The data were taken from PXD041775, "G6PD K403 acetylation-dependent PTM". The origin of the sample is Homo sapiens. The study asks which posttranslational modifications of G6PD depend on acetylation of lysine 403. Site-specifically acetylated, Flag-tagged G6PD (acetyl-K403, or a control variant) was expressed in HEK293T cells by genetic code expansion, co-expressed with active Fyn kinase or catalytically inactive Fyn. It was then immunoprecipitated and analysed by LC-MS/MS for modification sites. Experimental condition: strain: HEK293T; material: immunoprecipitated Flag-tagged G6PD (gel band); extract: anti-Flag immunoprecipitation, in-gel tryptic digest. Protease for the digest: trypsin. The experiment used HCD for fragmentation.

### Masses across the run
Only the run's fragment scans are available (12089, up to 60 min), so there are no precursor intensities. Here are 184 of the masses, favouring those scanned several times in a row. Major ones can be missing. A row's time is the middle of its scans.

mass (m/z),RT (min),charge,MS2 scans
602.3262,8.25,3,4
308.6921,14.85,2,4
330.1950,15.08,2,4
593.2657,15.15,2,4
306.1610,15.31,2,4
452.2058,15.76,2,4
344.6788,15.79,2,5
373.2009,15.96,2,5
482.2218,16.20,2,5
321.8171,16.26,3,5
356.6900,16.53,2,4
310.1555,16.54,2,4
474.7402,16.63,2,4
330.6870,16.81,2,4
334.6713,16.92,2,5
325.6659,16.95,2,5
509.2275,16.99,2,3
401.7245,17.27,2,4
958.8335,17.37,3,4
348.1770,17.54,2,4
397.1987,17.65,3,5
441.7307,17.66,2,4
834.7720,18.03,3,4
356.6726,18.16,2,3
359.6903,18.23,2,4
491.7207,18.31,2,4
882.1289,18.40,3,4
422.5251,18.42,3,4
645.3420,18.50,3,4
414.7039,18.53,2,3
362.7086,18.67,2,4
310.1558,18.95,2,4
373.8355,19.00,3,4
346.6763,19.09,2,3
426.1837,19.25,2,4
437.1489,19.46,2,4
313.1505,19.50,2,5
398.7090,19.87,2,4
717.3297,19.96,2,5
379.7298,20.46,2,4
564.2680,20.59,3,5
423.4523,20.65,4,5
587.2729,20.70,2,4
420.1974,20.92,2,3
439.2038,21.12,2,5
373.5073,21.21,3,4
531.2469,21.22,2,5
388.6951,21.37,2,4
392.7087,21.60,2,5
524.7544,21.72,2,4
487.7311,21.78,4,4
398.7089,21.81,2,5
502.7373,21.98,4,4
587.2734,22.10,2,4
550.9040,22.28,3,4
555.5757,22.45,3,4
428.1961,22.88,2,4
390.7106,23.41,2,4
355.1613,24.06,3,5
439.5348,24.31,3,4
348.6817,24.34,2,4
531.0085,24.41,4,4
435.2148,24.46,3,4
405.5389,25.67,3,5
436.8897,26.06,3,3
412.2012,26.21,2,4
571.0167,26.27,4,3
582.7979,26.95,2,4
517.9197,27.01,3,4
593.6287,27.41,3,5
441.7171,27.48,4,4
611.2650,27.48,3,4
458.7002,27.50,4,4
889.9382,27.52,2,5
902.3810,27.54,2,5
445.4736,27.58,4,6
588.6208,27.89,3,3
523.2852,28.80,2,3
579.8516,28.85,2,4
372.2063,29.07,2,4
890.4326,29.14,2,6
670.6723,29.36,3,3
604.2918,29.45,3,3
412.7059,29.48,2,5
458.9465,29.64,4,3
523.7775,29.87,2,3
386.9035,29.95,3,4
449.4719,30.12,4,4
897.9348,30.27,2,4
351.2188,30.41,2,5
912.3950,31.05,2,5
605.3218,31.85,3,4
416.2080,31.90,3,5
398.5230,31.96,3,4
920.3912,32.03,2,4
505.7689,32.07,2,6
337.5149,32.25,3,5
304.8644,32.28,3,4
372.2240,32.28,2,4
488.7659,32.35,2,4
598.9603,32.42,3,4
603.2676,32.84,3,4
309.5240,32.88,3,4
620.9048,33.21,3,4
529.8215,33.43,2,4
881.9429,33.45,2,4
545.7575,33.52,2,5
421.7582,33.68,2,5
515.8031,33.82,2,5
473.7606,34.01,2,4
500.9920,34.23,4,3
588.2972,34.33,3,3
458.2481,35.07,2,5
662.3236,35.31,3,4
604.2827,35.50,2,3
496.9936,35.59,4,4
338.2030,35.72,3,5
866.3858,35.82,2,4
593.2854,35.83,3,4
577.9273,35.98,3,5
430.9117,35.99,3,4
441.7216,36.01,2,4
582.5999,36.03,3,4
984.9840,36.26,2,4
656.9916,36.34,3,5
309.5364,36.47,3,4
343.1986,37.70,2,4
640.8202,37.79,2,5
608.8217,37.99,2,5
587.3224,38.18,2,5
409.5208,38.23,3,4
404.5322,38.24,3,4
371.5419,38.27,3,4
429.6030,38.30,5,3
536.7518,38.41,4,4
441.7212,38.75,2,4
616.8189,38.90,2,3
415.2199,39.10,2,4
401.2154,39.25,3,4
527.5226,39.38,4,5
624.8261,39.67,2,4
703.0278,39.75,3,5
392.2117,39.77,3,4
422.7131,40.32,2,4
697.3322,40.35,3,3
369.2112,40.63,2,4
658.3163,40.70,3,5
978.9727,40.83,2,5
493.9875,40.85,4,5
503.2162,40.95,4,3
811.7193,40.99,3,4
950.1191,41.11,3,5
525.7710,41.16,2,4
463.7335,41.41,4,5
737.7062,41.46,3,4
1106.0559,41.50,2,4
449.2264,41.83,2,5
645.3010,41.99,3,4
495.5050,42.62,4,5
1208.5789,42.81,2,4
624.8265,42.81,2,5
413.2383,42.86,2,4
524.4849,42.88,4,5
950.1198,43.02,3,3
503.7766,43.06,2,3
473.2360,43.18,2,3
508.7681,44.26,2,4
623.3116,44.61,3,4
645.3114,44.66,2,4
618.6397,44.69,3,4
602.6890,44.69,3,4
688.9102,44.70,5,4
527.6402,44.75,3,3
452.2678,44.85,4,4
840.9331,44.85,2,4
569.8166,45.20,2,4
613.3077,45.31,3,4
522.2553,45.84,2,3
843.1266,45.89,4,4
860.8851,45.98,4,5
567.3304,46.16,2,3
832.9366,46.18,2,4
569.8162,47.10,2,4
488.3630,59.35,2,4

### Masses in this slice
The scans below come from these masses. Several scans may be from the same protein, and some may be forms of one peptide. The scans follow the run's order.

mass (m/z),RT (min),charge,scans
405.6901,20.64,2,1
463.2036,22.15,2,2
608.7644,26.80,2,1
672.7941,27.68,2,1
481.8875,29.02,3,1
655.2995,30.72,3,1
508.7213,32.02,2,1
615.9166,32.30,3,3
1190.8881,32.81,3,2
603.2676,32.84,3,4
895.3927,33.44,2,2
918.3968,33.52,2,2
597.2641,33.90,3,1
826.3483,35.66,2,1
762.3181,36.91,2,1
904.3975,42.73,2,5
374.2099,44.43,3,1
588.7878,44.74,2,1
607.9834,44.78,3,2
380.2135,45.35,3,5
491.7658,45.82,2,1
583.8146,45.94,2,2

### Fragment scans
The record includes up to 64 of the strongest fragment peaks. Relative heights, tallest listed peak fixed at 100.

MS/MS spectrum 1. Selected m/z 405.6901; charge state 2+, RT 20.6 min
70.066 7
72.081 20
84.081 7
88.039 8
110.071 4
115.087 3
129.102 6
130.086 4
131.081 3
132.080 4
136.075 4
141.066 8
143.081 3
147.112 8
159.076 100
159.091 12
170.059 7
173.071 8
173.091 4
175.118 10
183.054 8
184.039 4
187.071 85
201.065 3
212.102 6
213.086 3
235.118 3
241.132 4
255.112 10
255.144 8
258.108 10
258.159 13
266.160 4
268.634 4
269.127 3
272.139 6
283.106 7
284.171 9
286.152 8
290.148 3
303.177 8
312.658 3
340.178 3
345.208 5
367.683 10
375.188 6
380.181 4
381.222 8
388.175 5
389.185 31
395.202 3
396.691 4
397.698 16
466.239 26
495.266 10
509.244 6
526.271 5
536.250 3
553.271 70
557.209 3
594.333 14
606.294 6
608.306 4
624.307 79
Peak annotations:
| m/z | ion |
|---|---|
| 175.118 | y(1) +R |
| 303.177 | y(2) +Q |
| 466.239 | y(3) +Y |
| 553.271 | y(4) +S |
| 624.307 | y(5) +A |
| 312.658 | y(5)²⁺ |
| 187.071 | b(2) +DA |
| 258.108 | b(3) +A |
| 286.152 | y(2)-NH3 |
| 536.250 | y(4)-NH3 |
| 606.294 | y(5)-H2O |
| 88.039 | a(1) |
| 159.076 | a(2) |
| 115.087 | internal-AA-CO |
| 143.081 | internal-AA |
| 136.075 | imm Y |
Suggested sequence: DAASYQR
ID confidence: high, 98%
Protein: Glucose-6-phosphate 1-dehydrogenase (G6PD, P11413)

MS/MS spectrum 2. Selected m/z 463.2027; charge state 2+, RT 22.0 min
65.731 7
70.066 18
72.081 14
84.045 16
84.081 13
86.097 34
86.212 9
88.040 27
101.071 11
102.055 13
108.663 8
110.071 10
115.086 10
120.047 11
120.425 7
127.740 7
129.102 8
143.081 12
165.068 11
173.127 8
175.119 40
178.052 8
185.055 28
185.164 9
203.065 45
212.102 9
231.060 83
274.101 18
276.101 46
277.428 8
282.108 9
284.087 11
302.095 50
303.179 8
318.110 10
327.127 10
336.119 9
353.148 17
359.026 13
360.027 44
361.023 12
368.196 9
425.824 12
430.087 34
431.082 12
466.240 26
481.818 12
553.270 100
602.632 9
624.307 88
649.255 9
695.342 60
Against scan 1, the neutral mass is about 115.03 Da heavier. Shared peaks include scan 1's y(1), y(2), y(3), y(4) and y(5). Shifted by that mass: that scan's b(2) to 302.095 (b(3) here).
Peak annotations:
| m/z | ion |
|---|---|
| 175.119 | y(1) +R |
| 303.179 | y(2) +Q |
| 466.240 | y(3) +Y |
| 553.270 | y(4) +S |
| 624.307 | y(5) +A |
| 695.342 | y(6) +A |
| 231.060 | b(2) +DD |
| 302.095 | b(3) +A |
| 284.087 | b(3)-H2O |
| 88.040 | a(1) |
| 203.065 | a(2) |
| 274.101 | a(3) |
| 115.086 | internal-AA-CO |
| 143.081 | internal-AA |
| 84.045 | imm Q-NH3 |
| 101.071 | imm Q |
Suggested sequence: DDAASYQR
ID confidence: high, 99%
Protein: Glucose-6-phosphate 1-dehydrogenase (G6PD, P11413)

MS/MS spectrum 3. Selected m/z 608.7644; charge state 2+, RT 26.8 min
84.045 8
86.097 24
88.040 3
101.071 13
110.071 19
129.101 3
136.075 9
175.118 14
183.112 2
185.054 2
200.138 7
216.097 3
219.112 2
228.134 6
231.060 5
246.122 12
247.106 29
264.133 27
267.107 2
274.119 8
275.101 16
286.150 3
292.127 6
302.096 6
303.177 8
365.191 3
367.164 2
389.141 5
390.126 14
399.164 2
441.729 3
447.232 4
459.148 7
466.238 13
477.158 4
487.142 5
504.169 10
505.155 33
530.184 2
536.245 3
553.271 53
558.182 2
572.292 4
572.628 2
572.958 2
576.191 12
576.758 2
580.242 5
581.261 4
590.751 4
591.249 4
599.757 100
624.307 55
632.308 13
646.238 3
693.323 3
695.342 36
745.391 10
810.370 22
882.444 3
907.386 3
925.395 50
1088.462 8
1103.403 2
Against scan 2, this peptide measures about 291.12 Da heavier. Shared peaks include scan 2's y(1), y(2), y(3), y(4), y(5) and y(6).
Peak annotations:
| m/z | ion |
|---|---|
| 175.118 | y(1) +R |
| 303.177 | y(2) +Q |
| 466.238 | y(3) +Y |
| 553.271 | y(4) +S |
| 624.307 | y(5) +A |
| 695.342 | y(6) +A |
| 810.370 | y(7) +D |
| 925.395 | y(8) +D |
| 1088.462 | y(9) +Y |
| 292.127 | b(2) +QY |
| 286.150 | y(2)-NH3 |
| 536.245 | y(4)-NH3 |
| 907.386 | y(8)-H2O |
| 274.119 | b(2)-H2O |
| 275.101 | b(2)-NH3 |
| 389.141 | b(3)-H2O |
| 390.126 | b(3)-NH3 |
| 504.169 | b(4)-H2O |
| 505.155 | b(4)-NH3 |
| 576.191 | b(5)-NH3 |
| 646.238 | b(6)-H2O |
| 101.071 | a(1) |
| 264.133 | a(2) |
| 599.757 | p-H2O²⁺ |
| 231.060 | internal-DD |
| 302.096 | internal-DDA |
| 84.045 | imm Q-NH3 |
| 88.040 | imm D |
| 136.075 | imm Y |
Suggested sequence: QYDDAASYQR
ID confidence: high, 99%
Protein: Glucose-6-phosphate 1-dehydrogenase (G6PD, P11413)

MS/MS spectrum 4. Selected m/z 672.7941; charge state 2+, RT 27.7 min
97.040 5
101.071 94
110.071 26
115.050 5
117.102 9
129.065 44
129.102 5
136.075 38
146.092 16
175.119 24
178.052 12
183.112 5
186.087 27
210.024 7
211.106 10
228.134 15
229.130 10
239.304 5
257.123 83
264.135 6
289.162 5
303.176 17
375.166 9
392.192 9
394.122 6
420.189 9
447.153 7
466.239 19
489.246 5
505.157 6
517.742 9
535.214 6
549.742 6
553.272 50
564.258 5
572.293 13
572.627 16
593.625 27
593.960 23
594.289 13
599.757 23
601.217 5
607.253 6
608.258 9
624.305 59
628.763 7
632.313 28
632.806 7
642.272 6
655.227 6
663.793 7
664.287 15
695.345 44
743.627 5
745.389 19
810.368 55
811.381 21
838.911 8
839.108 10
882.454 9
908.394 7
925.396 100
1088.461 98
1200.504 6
Relative to scan 3, the neutral mass is about 128.06 Da heavier. Recurring here: that scan's y(2), y(3), y(4), y(5), y(6), y(7), y(8) and y(9). Moved by the same mass: scan 3's b(2) to 420.189 (b(4) here).
Peak annotations:
| m/z | ion |
|---|---|
| 175.119 | y(1) +R |
| 303.176 | y(2) +Q |
| 466.239 | y(3) +Y |
| 553.272 | y(4) +S |
| 624.305 | y(5) +A |
| 695.345 | y(6) +A |
| 810.368 | y(7) +D |
| 925.396 | y(8) +D |
| 1088.461 | y(9) +Y |
| 129.065 | b(2) +AG |
| 257.123 | b(3) +Q |
| 420.189 | b(4) +Y |
| 535.214 | b(5) +D |
| 599.757 | y(10)-H2O²⁺ |
| 628.763 | y(11)-NH3²⁺ |
| 101.071 | a(2) |
| 229.130 | a(3) |
| 392.192 | a(4) |
| 663.793 | p-H2O²⁺ |
| 186.087 | internal-GQ |
| 394.122 | internal-YDD |
| 136.075 | imm Y |
Suggested sequence: AGQYDDAASYQR
ID confidence: high, 99%
Protein: Glucose-6-phosphate 1-dehydrogenase (G6PD, P11413)

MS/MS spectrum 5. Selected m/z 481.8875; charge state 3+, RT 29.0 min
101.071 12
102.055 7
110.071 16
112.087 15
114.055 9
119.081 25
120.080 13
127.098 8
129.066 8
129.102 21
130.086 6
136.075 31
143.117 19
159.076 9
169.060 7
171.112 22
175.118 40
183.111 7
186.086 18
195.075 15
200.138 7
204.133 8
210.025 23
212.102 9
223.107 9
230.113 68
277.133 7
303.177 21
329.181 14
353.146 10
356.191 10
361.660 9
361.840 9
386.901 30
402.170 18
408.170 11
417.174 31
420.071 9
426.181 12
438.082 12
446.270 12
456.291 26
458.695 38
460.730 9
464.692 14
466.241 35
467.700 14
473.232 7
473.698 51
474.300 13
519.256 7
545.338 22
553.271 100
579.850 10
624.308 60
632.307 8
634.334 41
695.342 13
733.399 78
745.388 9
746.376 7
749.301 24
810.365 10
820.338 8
Against scan 4, this peptide measures about 99.07 Da heavier. The peaks in common include scan 4's y(1), y(2), y(3), y(4), y(5), y(6) and y(7). Moved by the same mass: scan 4's b(3) to 356.191 (b(4) here), b(4) to 519.256 (b(5) here).
Peak annotations:
| m/z | ion |
|---|---|
| 175.118 | y(1) +R |
| 303.177 | y(2) +Q |
| 466.241 | y(3) +Y |
| 553.271 | y(4) +S |
| 624.308 | y(5) +A |
| 695.342 | y(6) +A |
| 810.365 | y(7) +D |
| 171.112 | b(2) +VA |
| 356.191 | b(4) +GQ |
| 519.256 | b(5) +Y |
| 749.301 | b(7) +DD |
| 820.338 | b(8) +A |
| 143.117 | a(2) |
| 200.138 | a(3) |
| 212.102 | internal-AAS-H2O |
| 230.113 | internal-AAS |
| 101.071 | imm Q |
| 112.087 | imm R-NH3 |
| 136.075 | imm Y |
Suggested sequence: VAGQYDDAASYQR
ID confidence: high, 99%
Protein: Glucose-6-phosphate 1-dehydrogenase (G6PD, P11413)

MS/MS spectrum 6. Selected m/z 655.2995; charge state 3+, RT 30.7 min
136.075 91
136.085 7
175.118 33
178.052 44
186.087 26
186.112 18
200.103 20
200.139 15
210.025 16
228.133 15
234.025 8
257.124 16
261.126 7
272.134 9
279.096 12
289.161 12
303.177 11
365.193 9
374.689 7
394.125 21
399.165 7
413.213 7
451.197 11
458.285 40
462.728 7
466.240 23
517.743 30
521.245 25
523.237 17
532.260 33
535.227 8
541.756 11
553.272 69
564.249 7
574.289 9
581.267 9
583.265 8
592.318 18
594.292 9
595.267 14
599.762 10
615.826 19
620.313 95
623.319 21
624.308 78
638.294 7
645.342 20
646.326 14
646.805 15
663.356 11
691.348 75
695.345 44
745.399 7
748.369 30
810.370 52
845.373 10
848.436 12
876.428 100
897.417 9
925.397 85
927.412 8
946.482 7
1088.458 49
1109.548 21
Relative to scan 5, the neutral mass is about 520.24 Da heavier. Shared peaks include that scan's y(1), y(2), y(3), y(4), y(5), y(6) and y(7). Moved by the same mass: that scan's b(2) to 691.348 (b(6) here), b(4) to 876.428 (b(8) here).
Peak annotations:
| m/z | ion |
|---|---|
| 175.118 | y(1) +R |
| 303.177 | y(2) +Q |
| 466.240 | y(3) +Y |
| 553.272 | y(4) +S |
| 624.308 | y(5) +A |
| 695.345 | y(6) +A |
| 810.370 | y(7) +D |
| 925.397 | y(8) +D |
| 1088.458 | y(9) +Y |
| 521.245 | b(4) |
| 261.126 | b(4)²⁺ |
| 620.313 | b(5) +V |
| 691.348 | b(6) +A |
| 748.369 | b(7) +G |
| 374.689 | b(7)²⁺ |
| 876.428 | b(8) +Q |
| 599.762 | y(10)-H2O²⁺ |
| 592.318 | a(5) |
| 663.356 | a(6) |
| 848.436 | a(8) |
| 186.087 | internal-GQ |
| 228.133 | internal-VAG |
| 257.124 | internal-AGQ |
| 279.096 | internal-YD |
| 394.125 | internal-YDD |
| 136.075 | imm Y |
Suggested sequence: RNSYVAGQYDDAASYQR
ID confidence: high, 99%
Protein: Glucose-6-phosphate 1-dehydrogenase (G6PD, P11413)

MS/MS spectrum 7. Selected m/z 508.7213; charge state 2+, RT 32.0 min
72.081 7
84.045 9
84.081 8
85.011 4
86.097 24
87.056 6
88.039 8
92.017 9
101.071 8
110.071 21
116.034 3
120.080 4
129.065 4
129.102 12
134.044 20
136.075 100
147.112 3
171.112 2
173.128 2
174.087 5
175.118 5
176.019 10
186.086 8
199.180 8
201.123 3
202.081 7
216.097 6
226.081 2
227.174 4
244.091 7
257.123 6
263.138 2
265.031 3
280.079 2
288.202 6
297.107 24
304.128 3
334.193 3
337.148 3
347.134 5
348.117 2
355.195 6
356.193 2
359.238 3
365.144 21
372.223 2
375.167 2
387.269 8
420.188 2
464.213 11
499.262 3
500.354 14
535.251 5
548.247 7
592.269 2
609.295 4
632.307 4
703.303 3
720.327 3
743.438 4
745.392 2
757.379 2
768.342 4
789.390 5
Peak annotations:
| m/z | ion |
|---|---|
| 134.044 | y(1) +D |
| 297.107 | y(2) +Y |
| 202.081 | b(2) +NS |
| 365.144 | b(3) +Y |
| 464.213 | b(4) +V |
| 535.251 | b(5) +A |
| 592.269 | b(6) +G |
| 720.327 | b(7) +Q |
| 116.034 | y(1)-H2O |
| 347.134 | b(3)-H2O |
| 348.117 | b(3)-NH3 |
| 703.303 | b(7)-NH3 |
| 87.056 | a(1) |
| 174.087 | a(2) |
| 337.148 | a(3) |
| 129.065 | internal-AG |
| 171.112 | internal-VA |
| 186.086 | internal-GQ |
| 257.123 | internal-AGQ |
| 263.138 | internal-YV |
| 356.193 | internal-VAGQ |
| 420.188 | internal-AGQY |
| 72.081 | imm V |
| 84.045 | imm Q-NH3 |
| 88.039 | imm D |
| 101.071 | imm Q |
| 136.075 | imm Y |
Suggested sequence: NSYVAGQYD
ID confidence: high, 99%
Protein: Glucose-6-phosphate 1-dehydrogenase (G6PD, P11413)

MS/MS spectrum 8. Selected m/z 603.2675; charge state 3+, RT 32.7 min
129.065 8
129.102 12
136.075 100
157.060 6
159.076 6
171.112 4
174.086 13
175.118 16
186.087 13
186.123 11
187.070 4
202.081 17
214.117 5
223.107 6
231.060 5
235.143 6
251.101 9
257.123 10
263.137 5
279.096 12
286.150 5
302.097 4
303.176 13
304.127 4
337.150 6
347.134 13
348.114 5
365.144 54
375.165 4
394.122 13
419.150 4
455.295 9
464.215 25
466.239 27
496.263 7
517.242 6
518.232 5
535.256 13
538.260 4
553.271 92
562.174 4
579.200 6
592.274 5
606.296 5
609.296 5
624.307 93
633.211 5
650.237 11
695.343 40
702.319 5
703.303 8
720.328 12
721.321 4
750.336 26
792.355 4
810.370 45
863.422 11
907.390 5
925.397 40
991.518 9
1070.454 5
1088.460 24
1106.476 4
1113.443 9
Relative to scan 6, the neutral mass is about 156.10 Da lighter. The peaks in common include scan 6's y(2), y(3), y(4), y(5), y(6), y(7), y(8) and y(9). Shifted by that mass: scan 6's b(4) to 365.144 (b(3) here), b(5) to 464.215 (b(4) here), b(7) to 592.274 (b(6) here), b(8) to 720.328 (b(7) here).
Peak annotations:
| m/z | ion |
|---|---|
| 175.118 | y(1) +R |
| 303.176 | y(2) +Q |
| 466.239 | y(3) +Y |
| 553.271 | y(4) +S |
| 624.307 | y(5) +A |
| 695.343 | y(6) +A |
| 810.370 | y(7) +D |
| 925.397 | y(8) +D |
| 1088.460 | y(9) +Y |
| 202.081 | b(2) +NS |
| 365.144 | b(3) +Y |
| 464.215 | b(4) +V |
| 592.274 | b(6) +AG |
| 720.328 | b(7) +Q |
| 1113.443 | b(10) +YDD |
| 286.150 | y(2)-NH3 |
| 535.256 | y(4)-H2O |
| 606.296 | y(5)-H2O |
| 792.355 | y(7)-H2O |
| 907.390 | y(8)-H2O |
| 1070.454 | y(9)-H2O |
| 347.134 | b(3)-H2O |
| 348.114 | b(3)-NH3 |
| 517.242 | b(5)-H2O |
| 702.319 | b(7)-H2O |
| 703.303 | b(7)-NH3 |
| 174.086 | a(2) |
| 337.150 | a(3) |
| 129.065 | internal-AG |
| 159.076 | internal-AS |
| 171.112 | internal-VA |
| 186.087 | internal-GQ |
| 187.070 | internal-DA |
| 223.107 | internal-SY-CO |
| 231.060 | internal-DD |
| 235.143 | internal-YV-CO |
| 251.101 | internal-SY |
| 257.123 | internal-AGQ |
| 263.137 | internal-YV |
| 279.096 | internal-YD |
| 302.097 | internal-DDA |
| 394.122 | internal-YDD |
| 136.075 | imm Y |
Suggested sequence: NSYVAGQYDDAASYQR
ID confidence: high, 99%
Protein: Glucose-6-phosphate 1-dehydrogenase (G6PD, P11413)
Likely interfering peptide: NVKLPDAYER/2 at m/z 602.82, with b(2) 214.117, b(4) 455.295, y(4) 538.260, y(6) 750.336, y(7) 863.422, y(8) 991.518

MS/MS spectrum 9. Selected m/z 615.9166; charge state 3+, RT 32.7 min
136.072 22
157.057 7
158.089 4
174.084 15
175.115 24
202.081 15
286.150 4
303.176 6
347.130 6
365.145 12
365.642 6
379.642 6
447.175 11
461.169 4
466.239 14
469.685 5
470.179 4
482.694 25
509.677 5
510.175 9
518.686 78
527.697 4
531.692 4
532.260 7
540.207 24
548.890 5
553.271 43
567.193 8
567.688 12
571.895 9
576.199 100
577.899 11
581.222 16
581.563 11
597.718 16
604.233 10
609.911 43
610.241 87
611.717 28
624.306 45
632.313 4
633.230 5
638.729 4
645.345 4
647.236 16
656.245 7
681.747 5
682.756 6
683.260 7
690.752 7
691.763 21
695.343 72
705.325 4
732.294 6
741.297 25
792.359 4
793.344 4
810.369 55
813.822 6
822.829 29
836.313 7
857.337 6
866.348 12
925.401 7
Relative to scan 8, the neutral mass is about 37.95 Da heavier. Shared peaks include scan 8's b(3), y(1), y(2), y(3), y(4), y(5), y(6) and y(7).
Peak annotations:
| m/z | ion |
|---|---|
| 175.115 | y(1) +R |
| 303.176 | y(2) +Q |
| 466.239 | y(3) +Y |
| 553.271 | y(4) +S |
| 624.306 | y(5) +A |
| 695.343 | y(6) +A |
| 810.369 | y(7) +D |
| 656.245 | y(11)²⁺ |
| 691.763 | y(12)²⁺ +A |
| 741.297 | y(13)²⁺ +V |
| 822.829 | y(14)²⁺ +Y |
| 548.890 | y(14)³⁺ |
| 866.348 | y(15)²⁺ +S |
| 577.899 | y(15)³⁺ |
| 202.081 | b(2) +NS |
| 365.145 | b(3) +Y |
| 158.089 | y(1)-NH3 |
| 286.150 | y(2)-NH3 |
| 792.359 | y(7)-H2O |
| 793.344 | y(7)-NH3 |
| 647.236 | y(11)-H2O²⁺ |
| 682.756 | y(12)-H2O²⁺ |
| 732.294 | y(13)-H2O²⁺ |
| 813.822 | y(14)-H2O²⁺ |
| 857.337 | y(15)-H2O²⁺ |
| 347.130 | b(3)-H2O |
| 174.084 | a(2) |
| 609.911 | p-H2O³⁺ |
| 610.241 | p-NH3³⁺ |
| 136.072 | imm Y |
| 683.260 | y(12)-H2O²⁺ M+1 |
Suggested sequence: NSYVAGQYDDAASYQR plus a calcium ion in place of two protons (+37.947 Da), site not determined
ID confidence: fairly high, 90%
Protein: Glucose-6-phosphate 1-dehydrogenase (G6PD, P11413)

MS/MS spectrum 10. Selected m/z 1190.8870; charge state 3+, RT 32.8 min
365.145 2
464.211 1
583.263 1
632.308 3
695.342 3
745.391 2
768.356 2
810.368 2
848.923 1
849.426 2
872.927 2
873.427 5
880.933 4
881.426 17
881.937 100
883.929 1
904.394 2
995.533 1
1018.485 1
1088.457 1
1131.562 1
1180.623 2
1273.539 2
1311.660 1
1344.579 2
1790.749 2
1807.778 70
Peak annotations:
| m/z | ion |
|---|---|
| 632.308 | y(6) |
| 745.391 | y(7) +L |
| 995.533 | y(9) +LH |
| 1180.623 | y(11) +NA |
| 365.145 | b(3) +NSY |
| 464.211 | b(4) +V |
| 880.933 | y(16)-H2O²⁺ |
| 881.426 | y(16)-NH3²⁺ |
Suggested sequence: NSYVAGQYDDAASYQRLNSHM(ox)NALHLGSQANR with an M+3 precursor
ID confidence: very low, 30%
Competing matches: NSYVAGQYDDAASYQRLNSH(ox)MNALHLGSQANR with an M+3 precursor [very low, 20%]
Protein: Glucose-6-phosphate 1-dehydrogenase (G6PD, P11413), if the peptide is right

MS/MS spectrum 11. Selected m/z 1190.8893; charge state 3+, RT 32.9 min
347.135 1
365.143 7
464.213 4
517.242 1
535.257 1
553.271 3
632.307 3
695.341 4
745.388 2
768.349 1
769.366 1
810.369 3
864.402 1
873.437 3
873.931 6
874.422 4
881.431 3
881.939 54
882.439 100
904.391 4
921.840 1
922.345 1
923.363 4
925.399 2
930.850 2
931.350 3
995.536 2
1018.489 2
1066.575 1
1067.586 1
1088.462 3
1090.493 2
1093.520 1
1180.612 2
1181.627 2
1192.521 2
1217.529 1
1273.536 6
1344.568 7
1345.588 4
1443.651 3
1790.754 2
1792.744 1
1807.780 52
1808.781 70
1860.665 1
Peak annotations:
| m/z | ion |
|---|---|
| 632.307 | y(6) |
| 745.388 | y(7) +L |
| 882.439 | y(8) +H |
| 995.536 | y(9) +L |
| 1066.575 | y(10) +A |
| 1180.612 | y(11) +N |
| 365.143 | b(3) +NSY |
| 464.213 | b(4) +V |
| 535.257 | b(5) +A |
| 881.431 | y(16)-NH3²⁺ |
| 347.135 | b(3)-H2O |
| 517.242 | b(5)-H2O |
| 881.939 | y(16)-NH3²⁺ M+1 |
| 1067.586 | y(10) M+1 |
Suggested sequence: NSYVAGQYDDAASYQRLNSHM(ox)NALHLGSQANR with an M+3 precursor
ID confidence: medium, 80%
Competing matches: NSYVAGQYDDAASYQRLNSH(ox)MNALHLGSQANR with an M+3 precursor [very low, 5%]
Protein: Glucose-6-phosphate 1-dehydrogenase (G6PD, P11413)

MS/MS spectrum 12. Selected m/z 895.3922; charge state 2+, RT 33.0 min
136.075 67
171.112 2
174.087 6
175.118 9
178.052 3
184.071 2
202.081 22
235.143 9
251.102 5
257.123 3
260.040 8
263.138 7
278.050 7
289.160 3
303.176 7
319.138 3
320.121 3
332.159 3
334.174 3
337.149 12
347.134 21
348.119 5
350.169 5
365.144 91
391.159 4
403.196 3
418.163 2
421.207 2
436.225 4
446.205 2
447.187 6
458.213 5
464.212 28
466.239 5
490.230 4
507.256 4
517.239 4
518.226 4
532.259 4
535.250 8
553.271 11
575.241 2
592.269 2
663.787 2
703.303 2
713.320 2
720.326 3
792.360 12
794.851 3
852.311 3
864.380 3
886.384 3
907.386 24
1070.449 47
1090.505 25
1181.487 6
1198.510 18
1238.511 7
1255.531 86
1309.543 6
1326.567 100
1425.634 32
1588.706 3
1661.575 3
Compared with scan 8, this peptide measures about 18.01 Da lighter. Recurring here: that scan's b(3), b(4), b(6), b(7), y(1), y(2), y(3) and y(4). Moved by the same mass: that scan's y(7) to 792.360, y(8) to 907.386, y(9) to 1070.449.
Peak annotations:
| m/z | ion |
|---|---|
| 175.118 | y(1) +R |
| 303.176 | y(2) +Q |
| 466.239 | y(3) +Y |
| 553.271 | y(4) +S |
| 792.360 | y(7) +D(-h2o)AA |
| 907.386 | y(8) +D |
| 1070.449 | y(9) +Y |
| 1198.510 | y(10) +Q |
| 1255.531 | y(11) +G |
| 1326.567 | y(12) +A |
| 663.787 | y(12)²⁺ |
| 1425.634 | y(13) +V |
| 713.320 | y(13)²⁺ |
| 1588.706 | y(14) +Y |
| 794.851 | y(14)²⁺ |
| 202.081 | b(2) +NS |
| 365.144 | b(3) +Y |
| 464.212 | b(4) +V |
| 535.250 | b(5) +A |
| 592.269 | b(6) +G |
| 720.326 | b(7) +Q |
| 1181.487 | y(10)-NH3 |
| 1238.511 | y(11)-NH3 |
| 1309.543 | y(12)-NH3 |
| 184.071 | b(2)-H2O |
| 347.134 | b(3)-H2O |
| 348.119 | b(3)-NH3 |
| 446.205 | b(4)-H2O |
| 447.187 | b(4)-NH3 |
| 517.239 | b(5)-H2O |
| 518.226 | b(5)-NH3 |
| 575.241 | b(6)-NH3 |
| 703.303 | b(7)-NH3 |
| 174.087 | a(2) |
| 337.149 | a(3) |
| 507.256 | a(5) |
| 886.384 | p-H2O²⁺ |
| 171.112 | internal-VA |
| 235.143 | internal-YV-CO |
| 251.102 | internal-SY |
| 257.123 | internal-AGQ |
| 263.138 | internal-YV |
| 332.159 | internal-SYV-H2O |
| 334.174 | internal-YVA |
| 350.169 | internal-SYV |
| 421.207 | internal-SYVA |
| 136.075 | imm Y |
Suggested sequence: NSYVAGQYDD(-h2o)AASYQR
ID confidence: fairly high, 85%
Protein: Glucose-6-phosphate 1-dehydrogenase (G6PD, P11413)

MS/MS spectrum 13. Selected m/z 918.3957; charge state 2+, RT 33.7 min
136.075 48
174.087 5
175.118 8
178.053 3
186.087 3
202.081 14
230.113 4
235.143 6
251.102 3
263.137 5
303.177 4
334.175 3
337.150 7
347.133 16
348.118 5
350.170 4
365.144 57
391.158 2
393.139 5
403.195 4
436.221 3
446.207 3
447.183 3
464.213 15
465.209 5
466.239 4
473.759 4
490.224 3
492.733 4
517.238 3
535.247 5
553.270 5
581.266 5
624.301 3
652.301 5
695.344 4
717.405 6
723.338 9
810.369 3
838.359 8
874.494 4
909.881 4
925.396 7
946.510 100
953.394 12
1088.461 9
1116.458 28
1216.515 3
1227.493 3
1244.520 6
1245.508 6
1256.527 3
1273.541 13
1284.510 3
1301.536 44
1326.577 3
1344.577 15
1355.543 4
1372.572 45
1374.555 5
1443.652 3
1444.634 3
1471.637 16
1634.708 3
Compared with scan 8, this peptide measures about 28.00 Da heavier. The peaks in common include that scan's b(2), b(3), b(4), y(1), y(2) and y(3). Moved by the same mass: scan 8's y(4) to 581.266, y(5) to 652.301, y(6) to 723.338, y(7) to 838.359, y(8) to 953.394.
Peak annotations:
| m/z | ion |
|---|---|
| 175.118 | y(1) +R |
| 303.177 | y(2) +Q |
| 466.239 | y(3) +Y |
| 581.266 | y(4) +S(fo) |
| 652.301 | y(5) +A |
| 723.338 | y(6) +A |
| 838.359 | y(7) +D |
| 953.394 | y(8) +D |
| 1116.458 | y(9) +Y |
| 1244.520 | y(10) +Q |
| 1301.536 | y(11) +G |
| 1372.572 | y(12) +A |
| 1471.637 | y(13) +V |
| 1634.708 | y(14) +Y |
| 202.081 | b(2) +NS |
| 365.144 | b(3) +Y |
| 464.213 | b(4) +V |
| 535.247 | b(5) +A |
| 1227.493 | y(10)-NH3 |
| 1284.510 | y(11)-NH3 |
| 1355.543 | y(12)-NH3 |
| 347.133 | b(3)-H2O |
| 348.118 | b(3)-NH3 |
| 446.207 | b(4)-H2O |
| 447.183 | b(4)-NH3 |
| 517.238 | b(5)-H2O |
| 174.087 | a(2) |
| 337.150 | a(3) |
| 909.881 | p-NH3²⁺ |
| 186.087 | internal-GQ |
| 235.143 | internal-YV-CO |
| 251.102 | internal-SY |
| 263.137 | internal-YV |
| 334.175 | internal-YVA |
| 350.170 | internal-SYV |
| 136.075 | imm Y |
Suggested sequence: NSYVAGQYDDAAS(fo)YQR
ID confidence: fairly high, 85%
Protein: Glucose-6-phosphate 1-dehydrogenase (G6PD, P11413)

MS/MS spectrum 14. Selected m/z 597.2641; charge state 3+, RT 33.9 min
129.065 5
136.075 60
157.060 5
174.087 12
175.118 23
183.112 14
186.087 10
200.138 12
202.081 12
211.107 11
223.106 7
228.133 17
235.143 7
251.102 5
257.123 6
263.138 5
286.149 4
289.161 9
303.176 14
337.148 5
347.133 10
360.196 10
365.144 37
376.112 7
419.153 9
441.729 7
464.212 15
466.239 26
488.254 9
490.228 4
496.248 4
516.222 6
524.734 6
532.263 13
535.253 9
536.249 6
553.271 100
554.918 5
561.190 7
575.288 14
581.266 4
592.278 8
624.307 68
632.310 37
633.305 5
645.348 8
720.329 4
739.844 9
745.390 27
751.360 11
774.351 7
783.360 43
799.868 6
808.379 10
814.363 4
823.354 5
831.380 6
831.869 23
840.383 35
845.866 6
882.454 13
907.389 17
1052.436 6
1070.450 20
The same neutral mass as scan 12, in a different charge state. Shared peaks include that scan's b(5), b(7), y(1), y(2), y(3), y(4), y(8) and y(9).
Peak annotations:
| m/z | ion |
|---|---|
| 175.118 | y(1) +R |
| 303.176 | y(2) +Q |
| 466.239 | y(3) +Y |
| 553.271 | y(4) +S |
| 624.307 | y(5) +A |
| 907.389 | y(8) +DD(-h2o)A |
| 1070.450 | y(9) +Y |
| 202.081 | b(2) +NS |
| 365.144 | b(3) +Y |
| 464.212 | b(4) +V |
| 535.253 | b(5) +A |
| 720.329 | b(7) +GQ |
| 286.149 | y(2)-NH3 |
| 536.249 | y(4)-NH3 |
| 774.351 | y(7)-H2O |
| 1052.436 | y(9)-H2O |
| 347.133 | b(3)-H2O |
| 174.087 | a(2) |
| 337.148 | a(3) |
| 129.065 | internal-AG |
| 186.087 | internal-GQ |
| 223.106 | internal-SY-CO |
| 228.133 | internal-VAG |
| 235.143 | internal-YV-CO |
| 251.102 | internal-SY |
| 257.123 | internal-AGQ |
| 263.138 | internal-YV |
| 376.112 | internal-YDD(-h2o) |
| 136.075 | imm Y |
Suggested sequence: NSYVAGQYDD(-h2o)AASYQR
ID confidence: low, 60%
Competing matches: NSYVAGQYD(-h2o)DAASYQR [very low, 25%]
Protein: Glucose-6-phosphate 1-dehydrogenase (G6PD, P11413)

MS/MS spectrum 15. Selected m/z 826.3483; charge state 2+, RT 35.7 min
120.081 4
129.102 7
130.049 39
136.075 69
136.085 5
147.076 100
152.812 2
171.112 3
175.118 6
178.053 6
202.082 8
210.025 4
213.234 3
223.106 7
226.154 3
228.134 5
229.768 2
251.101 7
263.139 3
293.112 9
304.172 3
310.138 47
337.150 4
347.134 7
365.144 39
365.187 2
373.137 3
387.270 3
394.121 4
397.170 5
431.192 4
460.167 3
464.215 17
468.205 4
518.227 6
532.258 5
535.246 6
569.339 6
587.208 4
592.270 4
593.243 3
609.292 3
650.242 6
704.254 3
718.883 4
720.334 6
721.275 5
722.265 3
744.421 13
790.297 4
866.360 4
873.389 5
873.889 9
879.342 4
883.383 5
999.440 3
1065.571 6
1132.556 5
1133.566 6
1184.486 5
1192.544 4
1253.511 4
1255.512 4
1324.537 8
Against scan 8, the neutral mass is about 156.10 Da lighter. The peaks in common include that scan's b(2), b(3), b(4), b(6) and b(7). Shifted by that mass: scan 8's y(2) to 147.076 (y(1) here), y(3) to 310.138 (y(2) here), y(4) to 397.170 (y(3) here), y(5) to 468.205 (y(4) here).
Peak annotations:
| m/z | ion |
|---|---|
| 147.076 | y(1) +Q |
| 310.138 | y(2) +Y |
| 397.170 | y(3) +S |
| 468.205 | y(4) +A |
| 202.082 | b(2) +NS |
| 365.144 | b(3) +Y |
| 464.215 | b(4) +V |
| 535.246 | b(5) +A |
| 592.270 | b(6) +G |
| 720.334 | b(7) +Q |
| 883.383 | b(8) +Y |
| 1184.486 | b(11) +DDA |
| 1255.512 | b(12) +A |
| 130.049 | y(1)-NH3 |
| 293.112 | y(2)-NH3 |
| 347.134 | b(3)-H2O |
| 518.227 | b(5)-NH3 |
| 866.360 | b(8)-NH3 |
| 1324.537 | b(13)-H2O |
| 337.150 | a(3) |
| 171.112 | internal-VA |
| 223.106 | internal-SY-CO |
| 228.134 | internal-VAG |
| 251.101 | internal-SY |
| 263.139 | internal-YV |
| 373.137 | internal-DDAA |
| 394.121 | internal-YDD |
| 136.075 | imm Y |
Suggested sequence: NSYVAGQYDDAASYQ
ID confidence: high, 99%
Protein: Glucose-6-phosphate 1-dehydrogenase (G6PD, P11413)

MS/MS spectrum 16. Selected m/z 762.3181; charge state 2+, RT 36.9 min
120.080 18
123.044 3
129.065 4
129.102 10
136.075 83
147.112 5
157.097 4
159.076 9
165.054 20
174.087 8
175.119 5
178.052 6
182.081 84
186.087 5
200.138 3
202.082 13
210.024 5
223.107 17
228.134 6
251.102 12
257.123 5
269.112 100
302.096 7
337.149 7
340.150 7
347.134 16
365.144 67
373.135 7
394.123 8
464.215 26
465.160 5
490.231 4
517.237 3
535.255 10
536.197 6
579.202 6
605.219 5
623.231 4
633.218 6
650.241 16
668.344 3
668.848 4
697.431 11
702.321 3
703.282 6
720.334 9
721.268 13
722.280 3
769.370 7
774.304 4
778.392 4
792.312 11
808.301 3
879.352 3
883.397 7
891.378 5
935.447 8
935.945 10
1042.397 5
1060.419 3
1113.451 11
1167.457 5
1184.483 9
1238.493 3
Against scan 15, this peptide measures about 128.06 Da lighter. Shared peaks include that scan's b(2), b(3), b(4), b(5), b(7), b(8) and b(11). Moved by the same mass: that scan's y(2) to 182.081 (y(1) here), y(3) to 269.112 (y(2) here), y(4) to 340.150 (y(3) here).
Peak annotations:
| m/z | ion |
|---|---|
| 182.081 | y(1) +Y |
| 269.112 | y(2) +S |
| 340.150 | y(3) +A |
| 1060.419 | y(10) |
| 202.082 | b(2) +NS |
| 365.144 | b(3) +Y |
| 464.215 | b(4) +V |
| 535.255 | b(5) +A |
| 720.334 | b(7) +GQ |
| 883.397 | b(8) +Y |
| 1113.451 | b(10) +DD |
| 1184.483 | b(11) +A |
| 251.102 | y(2)-H2O |
| 623.231 | y(6)-H2O |
| 1042.397 | y(10)-H2O |
| 347.134 | b(3)-H2O |
| 517.237 | b(5)-H2O |
| 702.321 | b(7)-H2O |
| 1167.457 | b(11)-NH3 |
| 1238.493 | b(12)-NH3 |
| 174.087 | a(2) |
| 337.149 | a(3) |
| 129.065 | internal-AG |
| 159.076 | internal-AS |
| 186.087 | internal-GQ |
| 228.134 | internal-VAG |
| 257.123 | internal-AGQ |
| 302.096 | internal-DDA |
| 373.135 | internal-DDAA |
| 394.123 | internal-YDD |
| 465.160 | internal-YDDA |
| 136.075 | imm Y |
Suggested sequence: NSYVAGQYDDAASY
ID confidence: high, 99%
Protein: Glucose-6-phosphate 1-dehydrogenase (G6PD, P11413)

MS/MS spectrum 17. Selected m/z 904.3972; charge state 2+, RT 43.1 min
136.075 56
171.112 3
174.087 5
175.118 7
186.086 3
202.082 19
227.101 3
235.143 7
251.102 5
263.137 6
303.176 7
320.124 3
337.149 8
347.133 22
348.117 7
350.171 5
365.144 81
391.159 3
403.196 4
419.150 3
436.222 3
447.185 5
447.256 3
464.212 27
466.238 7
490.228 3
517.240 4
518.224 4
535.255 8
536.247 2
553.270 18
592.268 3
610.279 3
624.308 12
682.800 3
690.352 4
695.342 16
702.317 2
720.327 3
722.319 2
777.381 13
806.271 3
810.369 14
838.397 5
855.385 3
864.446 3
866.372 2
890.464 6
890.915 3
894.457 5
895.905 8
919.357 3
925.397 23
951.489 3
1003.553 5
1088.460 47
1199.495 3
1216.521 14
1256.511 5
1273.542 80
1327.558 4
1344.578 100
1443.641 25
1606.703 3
The same neutral mass as scan 8, at another charge, but 10 min later. The peaks in common include that scan's y(2), y(3), y(4), y(5), y(6), y(7), y(8) and y(9).
Peak annotations:
| m/z | ion |
|---|---|
| 175.118 | y(1) +R |
| 303.176 | y(2) +Q |
| 466.238 | y(3) +Y |
| 553.270 | y(4) +S |
| 624.308 | y(5) +A |
| 695.342 | y(6) +A |
| 810.369 | y(7) +D |
| 925.397 | y(8) +D |
| 1088.460 | y(9) +Y |
| 1216.521 | y(10) +Q |
| 1273.542 | y(11) +G |
| 1344.578 | y(12) +A |
| 1443.641 | y(13) +V |
| 722.319 | y(13)²⁺ |
| 1606.703 | y(14) +Y |
| 202.082 | b(2) +NS |
| 365.144 | b(3) +Y |
| 464.212 | b(4) +V |
| 535.255 | b(5) +A |
| 592.268 | b(6) +G |
| 720.327 | b(7) +Q |
| 536.247 | y(4)-NH3 |
| 1199.495 | y(10)-NH3 |
| 1256.511 | y(11)-NH3 |
| 1327.558 | y(12)-NH3 |
| 347.133 | b(3)-H2O |
| 348.117 | b(3)-NH3 |
| 447.185 | b(4)-NH3 |
| 517.240 | b(5)-H2O |
| 518.224 | b(5)-NH3 |
| 702.317 | b(7)-H2O |
| 866.372 | b(8)-NH3 |
| 174.087 | a(2) |
| 337.149 | a(3) |
| 171.112 | internal-VA |
| 186.086 | internal-GQ |
| 235.143 | internal-YV-CO |
| 251.102 | internal-SY |
| 263.137 | internal-YV |
| 350.171 | internal-SYV |
| 136.075 | imm Y |
Suggested sequence: NSYVAGQYDDAASYQR
ID confidence: high, 99%
Protein: Glucose-6-phosphate 1-dehydrogenase (G6PD, P11413)

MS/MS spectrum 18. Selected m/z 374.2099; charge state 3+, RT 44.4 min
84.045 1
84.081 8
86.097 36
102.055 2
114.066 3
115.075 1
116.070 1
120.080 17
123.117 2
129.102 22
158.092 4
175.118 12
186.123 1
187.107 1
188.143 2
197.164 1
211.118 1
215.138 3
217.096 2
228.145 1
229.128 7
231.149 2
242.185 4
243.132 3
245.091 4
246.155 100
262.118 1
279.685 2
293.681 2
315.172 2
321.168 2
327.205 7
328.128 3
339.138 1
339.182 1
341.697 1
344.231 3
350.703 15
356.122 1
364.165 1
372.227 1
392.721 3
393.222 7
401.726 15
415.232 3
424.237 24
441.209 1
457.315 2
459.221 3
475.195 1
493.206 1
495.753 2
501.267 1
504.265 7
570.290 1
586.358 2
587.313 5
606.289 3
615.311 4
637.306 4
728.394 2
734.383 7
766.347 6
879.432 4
Peak annotations:
| m/z | ion |
|---|---|
| 175.118 | y(1) +R |
| 246.155 | y(2) +A |
| 393.222 | y(3) +F |
| 637.306 | y(5) +D(-h2o)F |
| 766.347 | y(6) +E |
| 879.432 | y(7) +L |
| 504.265 | y(8)²⁺ +K |
| 242.185 | b(2) +LK |
| 728.394 | b(6) |
| 158.092 | y(1)-NH3 |
| 228.145 | y(2)-H2O |
| 229.128 | y(2)-NH3 |
| 495.753 | y(8)-NH3²⁺ |
| 215.138 | internal-LE-CO |
| 217.096 | internal-D(-h2o)F-CO |
| 243.132 | internal-LE |
| 245.091 | internal-D(-h2o)F |
| 84.045 | imm E-H2O |
| 84.081 | imm K-NH3 |
| 86.097 | imm L/I |
| 102.055 | imm E |
| 120.080 | imm F |
Suggested sequence: LKLED(-h2o)FFAR
ID confidence: fairly high, 85%
Protein: Glucose-6-phosphate 1-dehydrogenase (G6PD, P11413)

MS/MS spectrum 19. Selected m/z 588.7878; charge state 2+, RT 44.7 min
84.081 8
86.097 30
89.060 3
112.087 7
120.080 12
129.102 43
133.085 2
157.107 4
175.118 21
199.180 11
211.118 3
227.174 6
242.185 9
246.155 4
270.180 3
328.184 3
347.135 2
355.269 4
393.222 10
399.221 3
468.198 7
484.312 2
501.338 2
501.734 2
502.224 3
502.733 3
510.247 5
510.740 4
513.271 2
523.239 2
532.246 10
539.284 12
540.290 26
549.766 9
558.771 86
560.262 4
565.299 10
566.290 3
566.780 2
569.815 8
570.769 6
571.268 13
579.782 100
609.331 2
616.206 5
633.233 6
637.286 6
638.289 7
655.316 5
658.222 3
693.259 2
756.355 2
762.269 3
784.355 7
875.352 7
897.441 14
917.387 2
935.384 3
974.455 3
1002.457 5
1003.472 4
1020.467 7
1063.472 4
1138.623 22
Peak annotations: none
Suggested sequence: no confident match

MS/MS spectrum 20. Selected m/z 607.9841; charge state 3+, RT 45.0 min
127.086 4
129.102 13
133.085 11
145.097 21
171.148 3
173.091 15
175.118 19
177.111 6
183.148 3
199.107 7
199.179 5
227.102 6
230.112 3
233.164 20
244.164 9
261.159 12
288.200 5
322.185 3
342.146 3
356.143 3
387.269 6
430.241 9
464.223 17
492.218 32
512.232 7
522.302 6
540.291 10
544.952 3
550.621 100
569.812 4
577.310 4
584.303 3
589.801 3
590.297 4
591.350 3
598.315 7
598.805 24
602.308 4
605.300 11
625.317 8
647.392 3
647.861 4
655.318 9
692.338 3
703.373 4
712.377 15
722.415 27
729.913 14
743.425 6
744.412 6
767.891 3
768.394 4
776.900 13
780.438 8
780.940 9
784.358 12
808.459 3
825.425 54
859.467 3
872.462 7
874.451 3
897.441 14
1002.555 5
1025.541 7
Peak annotations:
| m/z | ion |
|---|---|
| 175.118 | y(1) +R |
| 540.291 | y(4) +FFA |
| 655.318 | y(5) +D |
| 784.358 | y(6) +E |
| 897.441 | y(7) +L |
| 1025.541 | y(8) +K |
| 569.812 | y(9)²⁺ +L |
| 647.861 | y(10)²⁺ +K(fo) |
| 712.377 | y(11)²⁺ +E |
| 776.900 | y(12)²⁺ +E |
| 825.425 | y(13)²⁺ +P |
| 550.621 | y(13)³⁺ |
| 584.303 | y(14)³⁺ +T |
| 173.091 | b(2) +AT |
| 703.373 | y(11)-H2O²⁺ |
| 767.891 | y(12)-H2O²⁺ |
| 768.394 | y(12)-NH3²⁺ |
| 145.097 | a(2) |
| 602.308 | p-NH3³⁺ |
| 356.143 | internal-PEE |
| 512.232 | internal-PEEK(fo) |
| 625.317 | internal-PEEK(fo)L |
Suggested sequence: ATPEEK(fo)LKLEDFFAR
ID confidence: fairly high, 90%
Protein: Glucose-6-phosphate 1-dehydrogenase (G6PD, P11413)

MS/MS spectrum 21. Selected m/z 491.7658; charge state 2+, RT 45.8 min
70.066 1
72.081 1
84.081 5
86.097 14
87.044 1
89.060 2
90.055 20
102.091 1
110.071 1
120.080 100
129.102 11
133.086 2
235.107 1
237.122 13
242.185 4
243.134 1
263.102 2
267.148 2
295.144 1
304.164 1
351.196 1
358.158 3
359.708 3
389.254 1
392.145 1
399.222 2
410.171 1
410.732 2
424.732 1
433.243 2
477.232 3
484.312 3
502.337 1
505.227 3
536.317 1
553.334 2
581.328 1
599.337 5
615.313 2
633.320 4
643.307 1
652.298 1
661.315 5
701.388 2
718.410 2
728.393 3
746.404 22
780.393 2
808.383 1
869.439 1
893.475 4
Peak annotations:
| m/z | ion |
|---|---|
| 90.055 | y(1) +A |
| 237.122 | y(2) +F |
| 869.439 | y(7) |
| 242.185 | b(2) +LK |
| 484.312 | b(4) +LE |
| 599.337 | b(5) +D |
| 746.404 | b(6) +F |
| 893.475 | b(7) +F |
| 581.328 | b(5)-H2O |
| 728.393 | b(6)-H2O |
| 718.410 | a(6) |
| 235.107 | internal-DF-CO |
| 243.134 | internal-LE |
| 263.102 | internal-DF |
| 267.148 | internal-FF-CO |
| 295.144 | internal-FF |
| 358.158 | internal-LED |
| 392.145 | internal-EDF |
| 410.171 | internal-DFF |
| 505.227 | internal-LEDF |
| 84.081 | imm K-NH3 |
| 86.097 | imm L/I |
| 120.080 | imm F |
Suggested sequence: LKLEDFFA
ID confidence: high, 99%
Protein: Glucose-6-phosphate 1-dehydrogenase (G6PD, P11413)

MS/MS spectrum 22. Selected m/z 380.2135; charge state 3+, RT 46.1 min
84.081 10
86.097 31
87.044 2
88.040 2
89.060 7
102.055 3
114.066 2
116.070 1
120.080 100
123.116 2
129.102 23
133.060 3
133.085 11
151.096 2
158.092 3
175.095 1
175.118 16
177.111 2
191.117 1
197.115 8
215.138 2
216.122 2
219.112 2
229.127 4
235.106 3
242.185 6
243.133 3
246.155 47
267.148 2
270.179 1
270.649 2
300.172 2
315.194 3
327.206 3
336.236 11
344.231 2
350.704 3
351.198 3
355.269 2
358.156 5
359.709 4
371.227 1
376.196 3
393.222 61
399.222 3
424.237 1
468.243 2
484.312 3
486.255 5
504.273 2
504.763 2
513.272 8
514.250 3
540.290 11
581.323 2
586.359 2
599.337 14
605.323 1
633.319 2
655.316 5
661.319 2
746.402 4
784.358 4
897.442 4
Against scan 18, the neutral mass is about 18.01 Da heavier. Shared peaks include that scan's b(2), y(1), y(2) and y(3). Shifted by that mass, divided by the ion's charge: that scan's b(6) to 746.402, y(5) to 655.316, y(6) to 784.358, y(7) to 897.442, y(8)²⁺ to 513.272.
Peak annotations:
| m/z | ion |
|---|---|
| 175.118 | y(1) +R |
| 246.155 | y(2) +A |
| 393.222 | y(3) +F |
| 197.115 | y(3)²⁺ |
| 540.290 | y(4) +F |
| 270.649 | y(4)²⁺ |
| 655.316 | y(5) +D |
| 784.358 | y(6) +E |
| 897.442 | y(7) +L |
| 513.272 | y(8)²⁺ +K |
| 242.185 | b(2) +LK |
| 355.269 | b(3) +L |
| 484.312 | b(4) +E |
| 599.337 | b(5) +D |
| 300.172 | b(5)²⁺ |
| 746.402 | b(6) +F |
| 158.092 | y(1)-NH3 |
| 229.127 | y(2)-NH3 |
| 376.196 | y(3)-NH3 |
| 504.763 | y(8)-NH3²⁺ |
| 581.323 | b(5)-H2O |
| 191.117 | internal-FA-CO |
| 215.138 | internal-LE-CO |
| 219.112 | internal-FA |
| 243.133 | internal-LE |
| 358.156 | internal-LED |
| 371.227 | internal-KLE |
| 486.255 | internal-KLED |
| 84.081 | imm K-NH3 |
| 86.097 | imm L/I |
| 88.040 | imm D |
| 102.055 | imm E |
| 120.080 | imm F |
Suggested sequence: LKLEDFFAR
ID confidence: high, 99%
Protein: Glucose-6-phosphate 1-dehydrogenase (G6PD, P11413)

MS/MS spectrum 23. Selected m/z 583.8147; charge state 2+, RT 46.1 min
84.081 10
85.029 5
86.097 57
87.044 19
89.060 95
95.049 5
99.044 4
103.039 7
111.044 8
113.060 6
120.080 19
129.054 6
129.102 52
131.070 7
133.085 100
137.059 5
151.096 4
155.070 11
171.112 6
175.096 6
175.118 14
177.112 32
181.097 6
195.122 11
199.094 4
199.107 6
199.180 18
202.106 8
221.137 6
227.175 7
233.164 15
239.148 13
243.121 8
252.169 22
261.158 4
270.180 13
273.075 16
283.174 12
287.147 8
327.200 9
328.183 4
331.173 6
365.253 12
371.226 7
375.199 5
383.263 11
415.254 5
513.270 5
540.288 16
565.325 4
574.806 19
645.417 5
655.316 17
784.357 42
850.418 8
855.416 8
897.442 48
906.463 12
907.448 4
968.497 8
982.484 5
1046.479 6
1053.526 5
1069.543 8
Compared with scan 22, the neutral mass is about 28.00 Da heavier. Recurring here: that scan's y(1), y(4), y(5), y(6), y(7) and y(8)²⁺. Shifted by that mass: that scan's b(2) to 270.180, b(3) to 383.263.
Peak annotations:
| m/z | ion |
|---|---|
| 175.118 | y(1) +R |
| 540.288 | y(4) +FFA |
| 655.316 | y(5) +D |
| 784.357 | y(6) +E |
| 897.442 | y(7) +L |
| 513.270 | y(8)²⁺ +K |
| 270.180 | b(2) +(fo)-LK |
| 383.263 | b(3) +L |
| 252.169 | b(2)-H2O |
| 365.253 | b(3)-H2O |
| 574.806 | p-H2O²⁺ |
| 371.226 | internal-KLE |
| 84.081 | imm K-NH3 |
| 86.097 | imm L/I |
| 120.080 | imm F |
Suggested sequence: (fo)-LKLEDFFAR
ID confidence: low, 55%
Competing matches: LK(fo)LEDFFAR [very low, 30%]
Protein: Glucose-6-phosphate 1-dehydrogenase (G6PD, P11413)

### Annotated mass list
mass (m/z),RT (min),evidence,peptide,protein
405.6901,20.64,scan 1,DAASYQR,G6PD
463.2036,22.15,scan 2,DDAASYQR,G6PD
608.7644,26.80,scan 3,QYDDAASYQR,G6PD
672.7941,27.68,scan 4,AGQYDDAASYQR,G6PD
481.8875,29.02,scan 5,VAGQYDDAASYQR,G6PD
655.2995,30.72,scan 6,RNSYVAGQYDDAASYQR,G6PD
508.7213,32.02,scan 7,NSYVAGQYD,G6PD
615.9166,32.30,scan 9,"NSYVAGQYDDAASYQR plus a calcium ion in place of two protons (+37.947 Da), site not determined",G6PD
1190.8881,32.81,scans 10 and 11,NSYVAGQYDDAASYQRLNSHM(ox)NALHLGSQANR with an M+3 precursor (site uncertain),G6PD
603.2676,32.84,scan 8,NSYVAGQYDDAASYQR,G6PD
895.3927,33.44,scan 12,NSYVAGQYDD(-h2o)AASYQR,G6PD
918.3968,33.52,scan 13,NSYVAGQYDDAAS(fo)YQR,G6PD
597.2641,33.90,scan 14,NSYVAGQYDD(-h2o)AASYQR (site uncertain),G6PD
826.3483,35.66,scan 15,NSYVAGQYDDAASYQ,G6PD
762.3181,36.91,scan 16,NSYVAGQYDDAASY,G6PD
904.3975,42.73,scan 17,NSYVAGQYDDAASYQR,G6PD
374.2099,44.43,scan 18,LKLED(-h2o)FFAR,G6PD
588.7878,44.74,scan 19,unknown,-
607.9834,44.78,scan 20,ATPEEK(fo)LKLEDFFAR,G6PD
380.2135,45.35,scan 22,LKLEDFFAR,G6PD
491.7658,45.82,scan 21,LKLEDFFA,G6PD
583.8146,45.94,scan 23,(fo)-LKLEDFFAR (site uncertain),G6PD

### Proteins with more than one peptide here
- Scans 1, 2, 3, 4, 5, 6, 7, 8, 9, 11, 12, 13, 14, 15, 16, 17, 18, 20, 21, 22 and 23: 14 peptides of Glucose-6-phosphate 1-dehydrogenase (G6PD, P11413). These scans cover residues 90-136 of its 515 residues. Scan 10 may belong here too.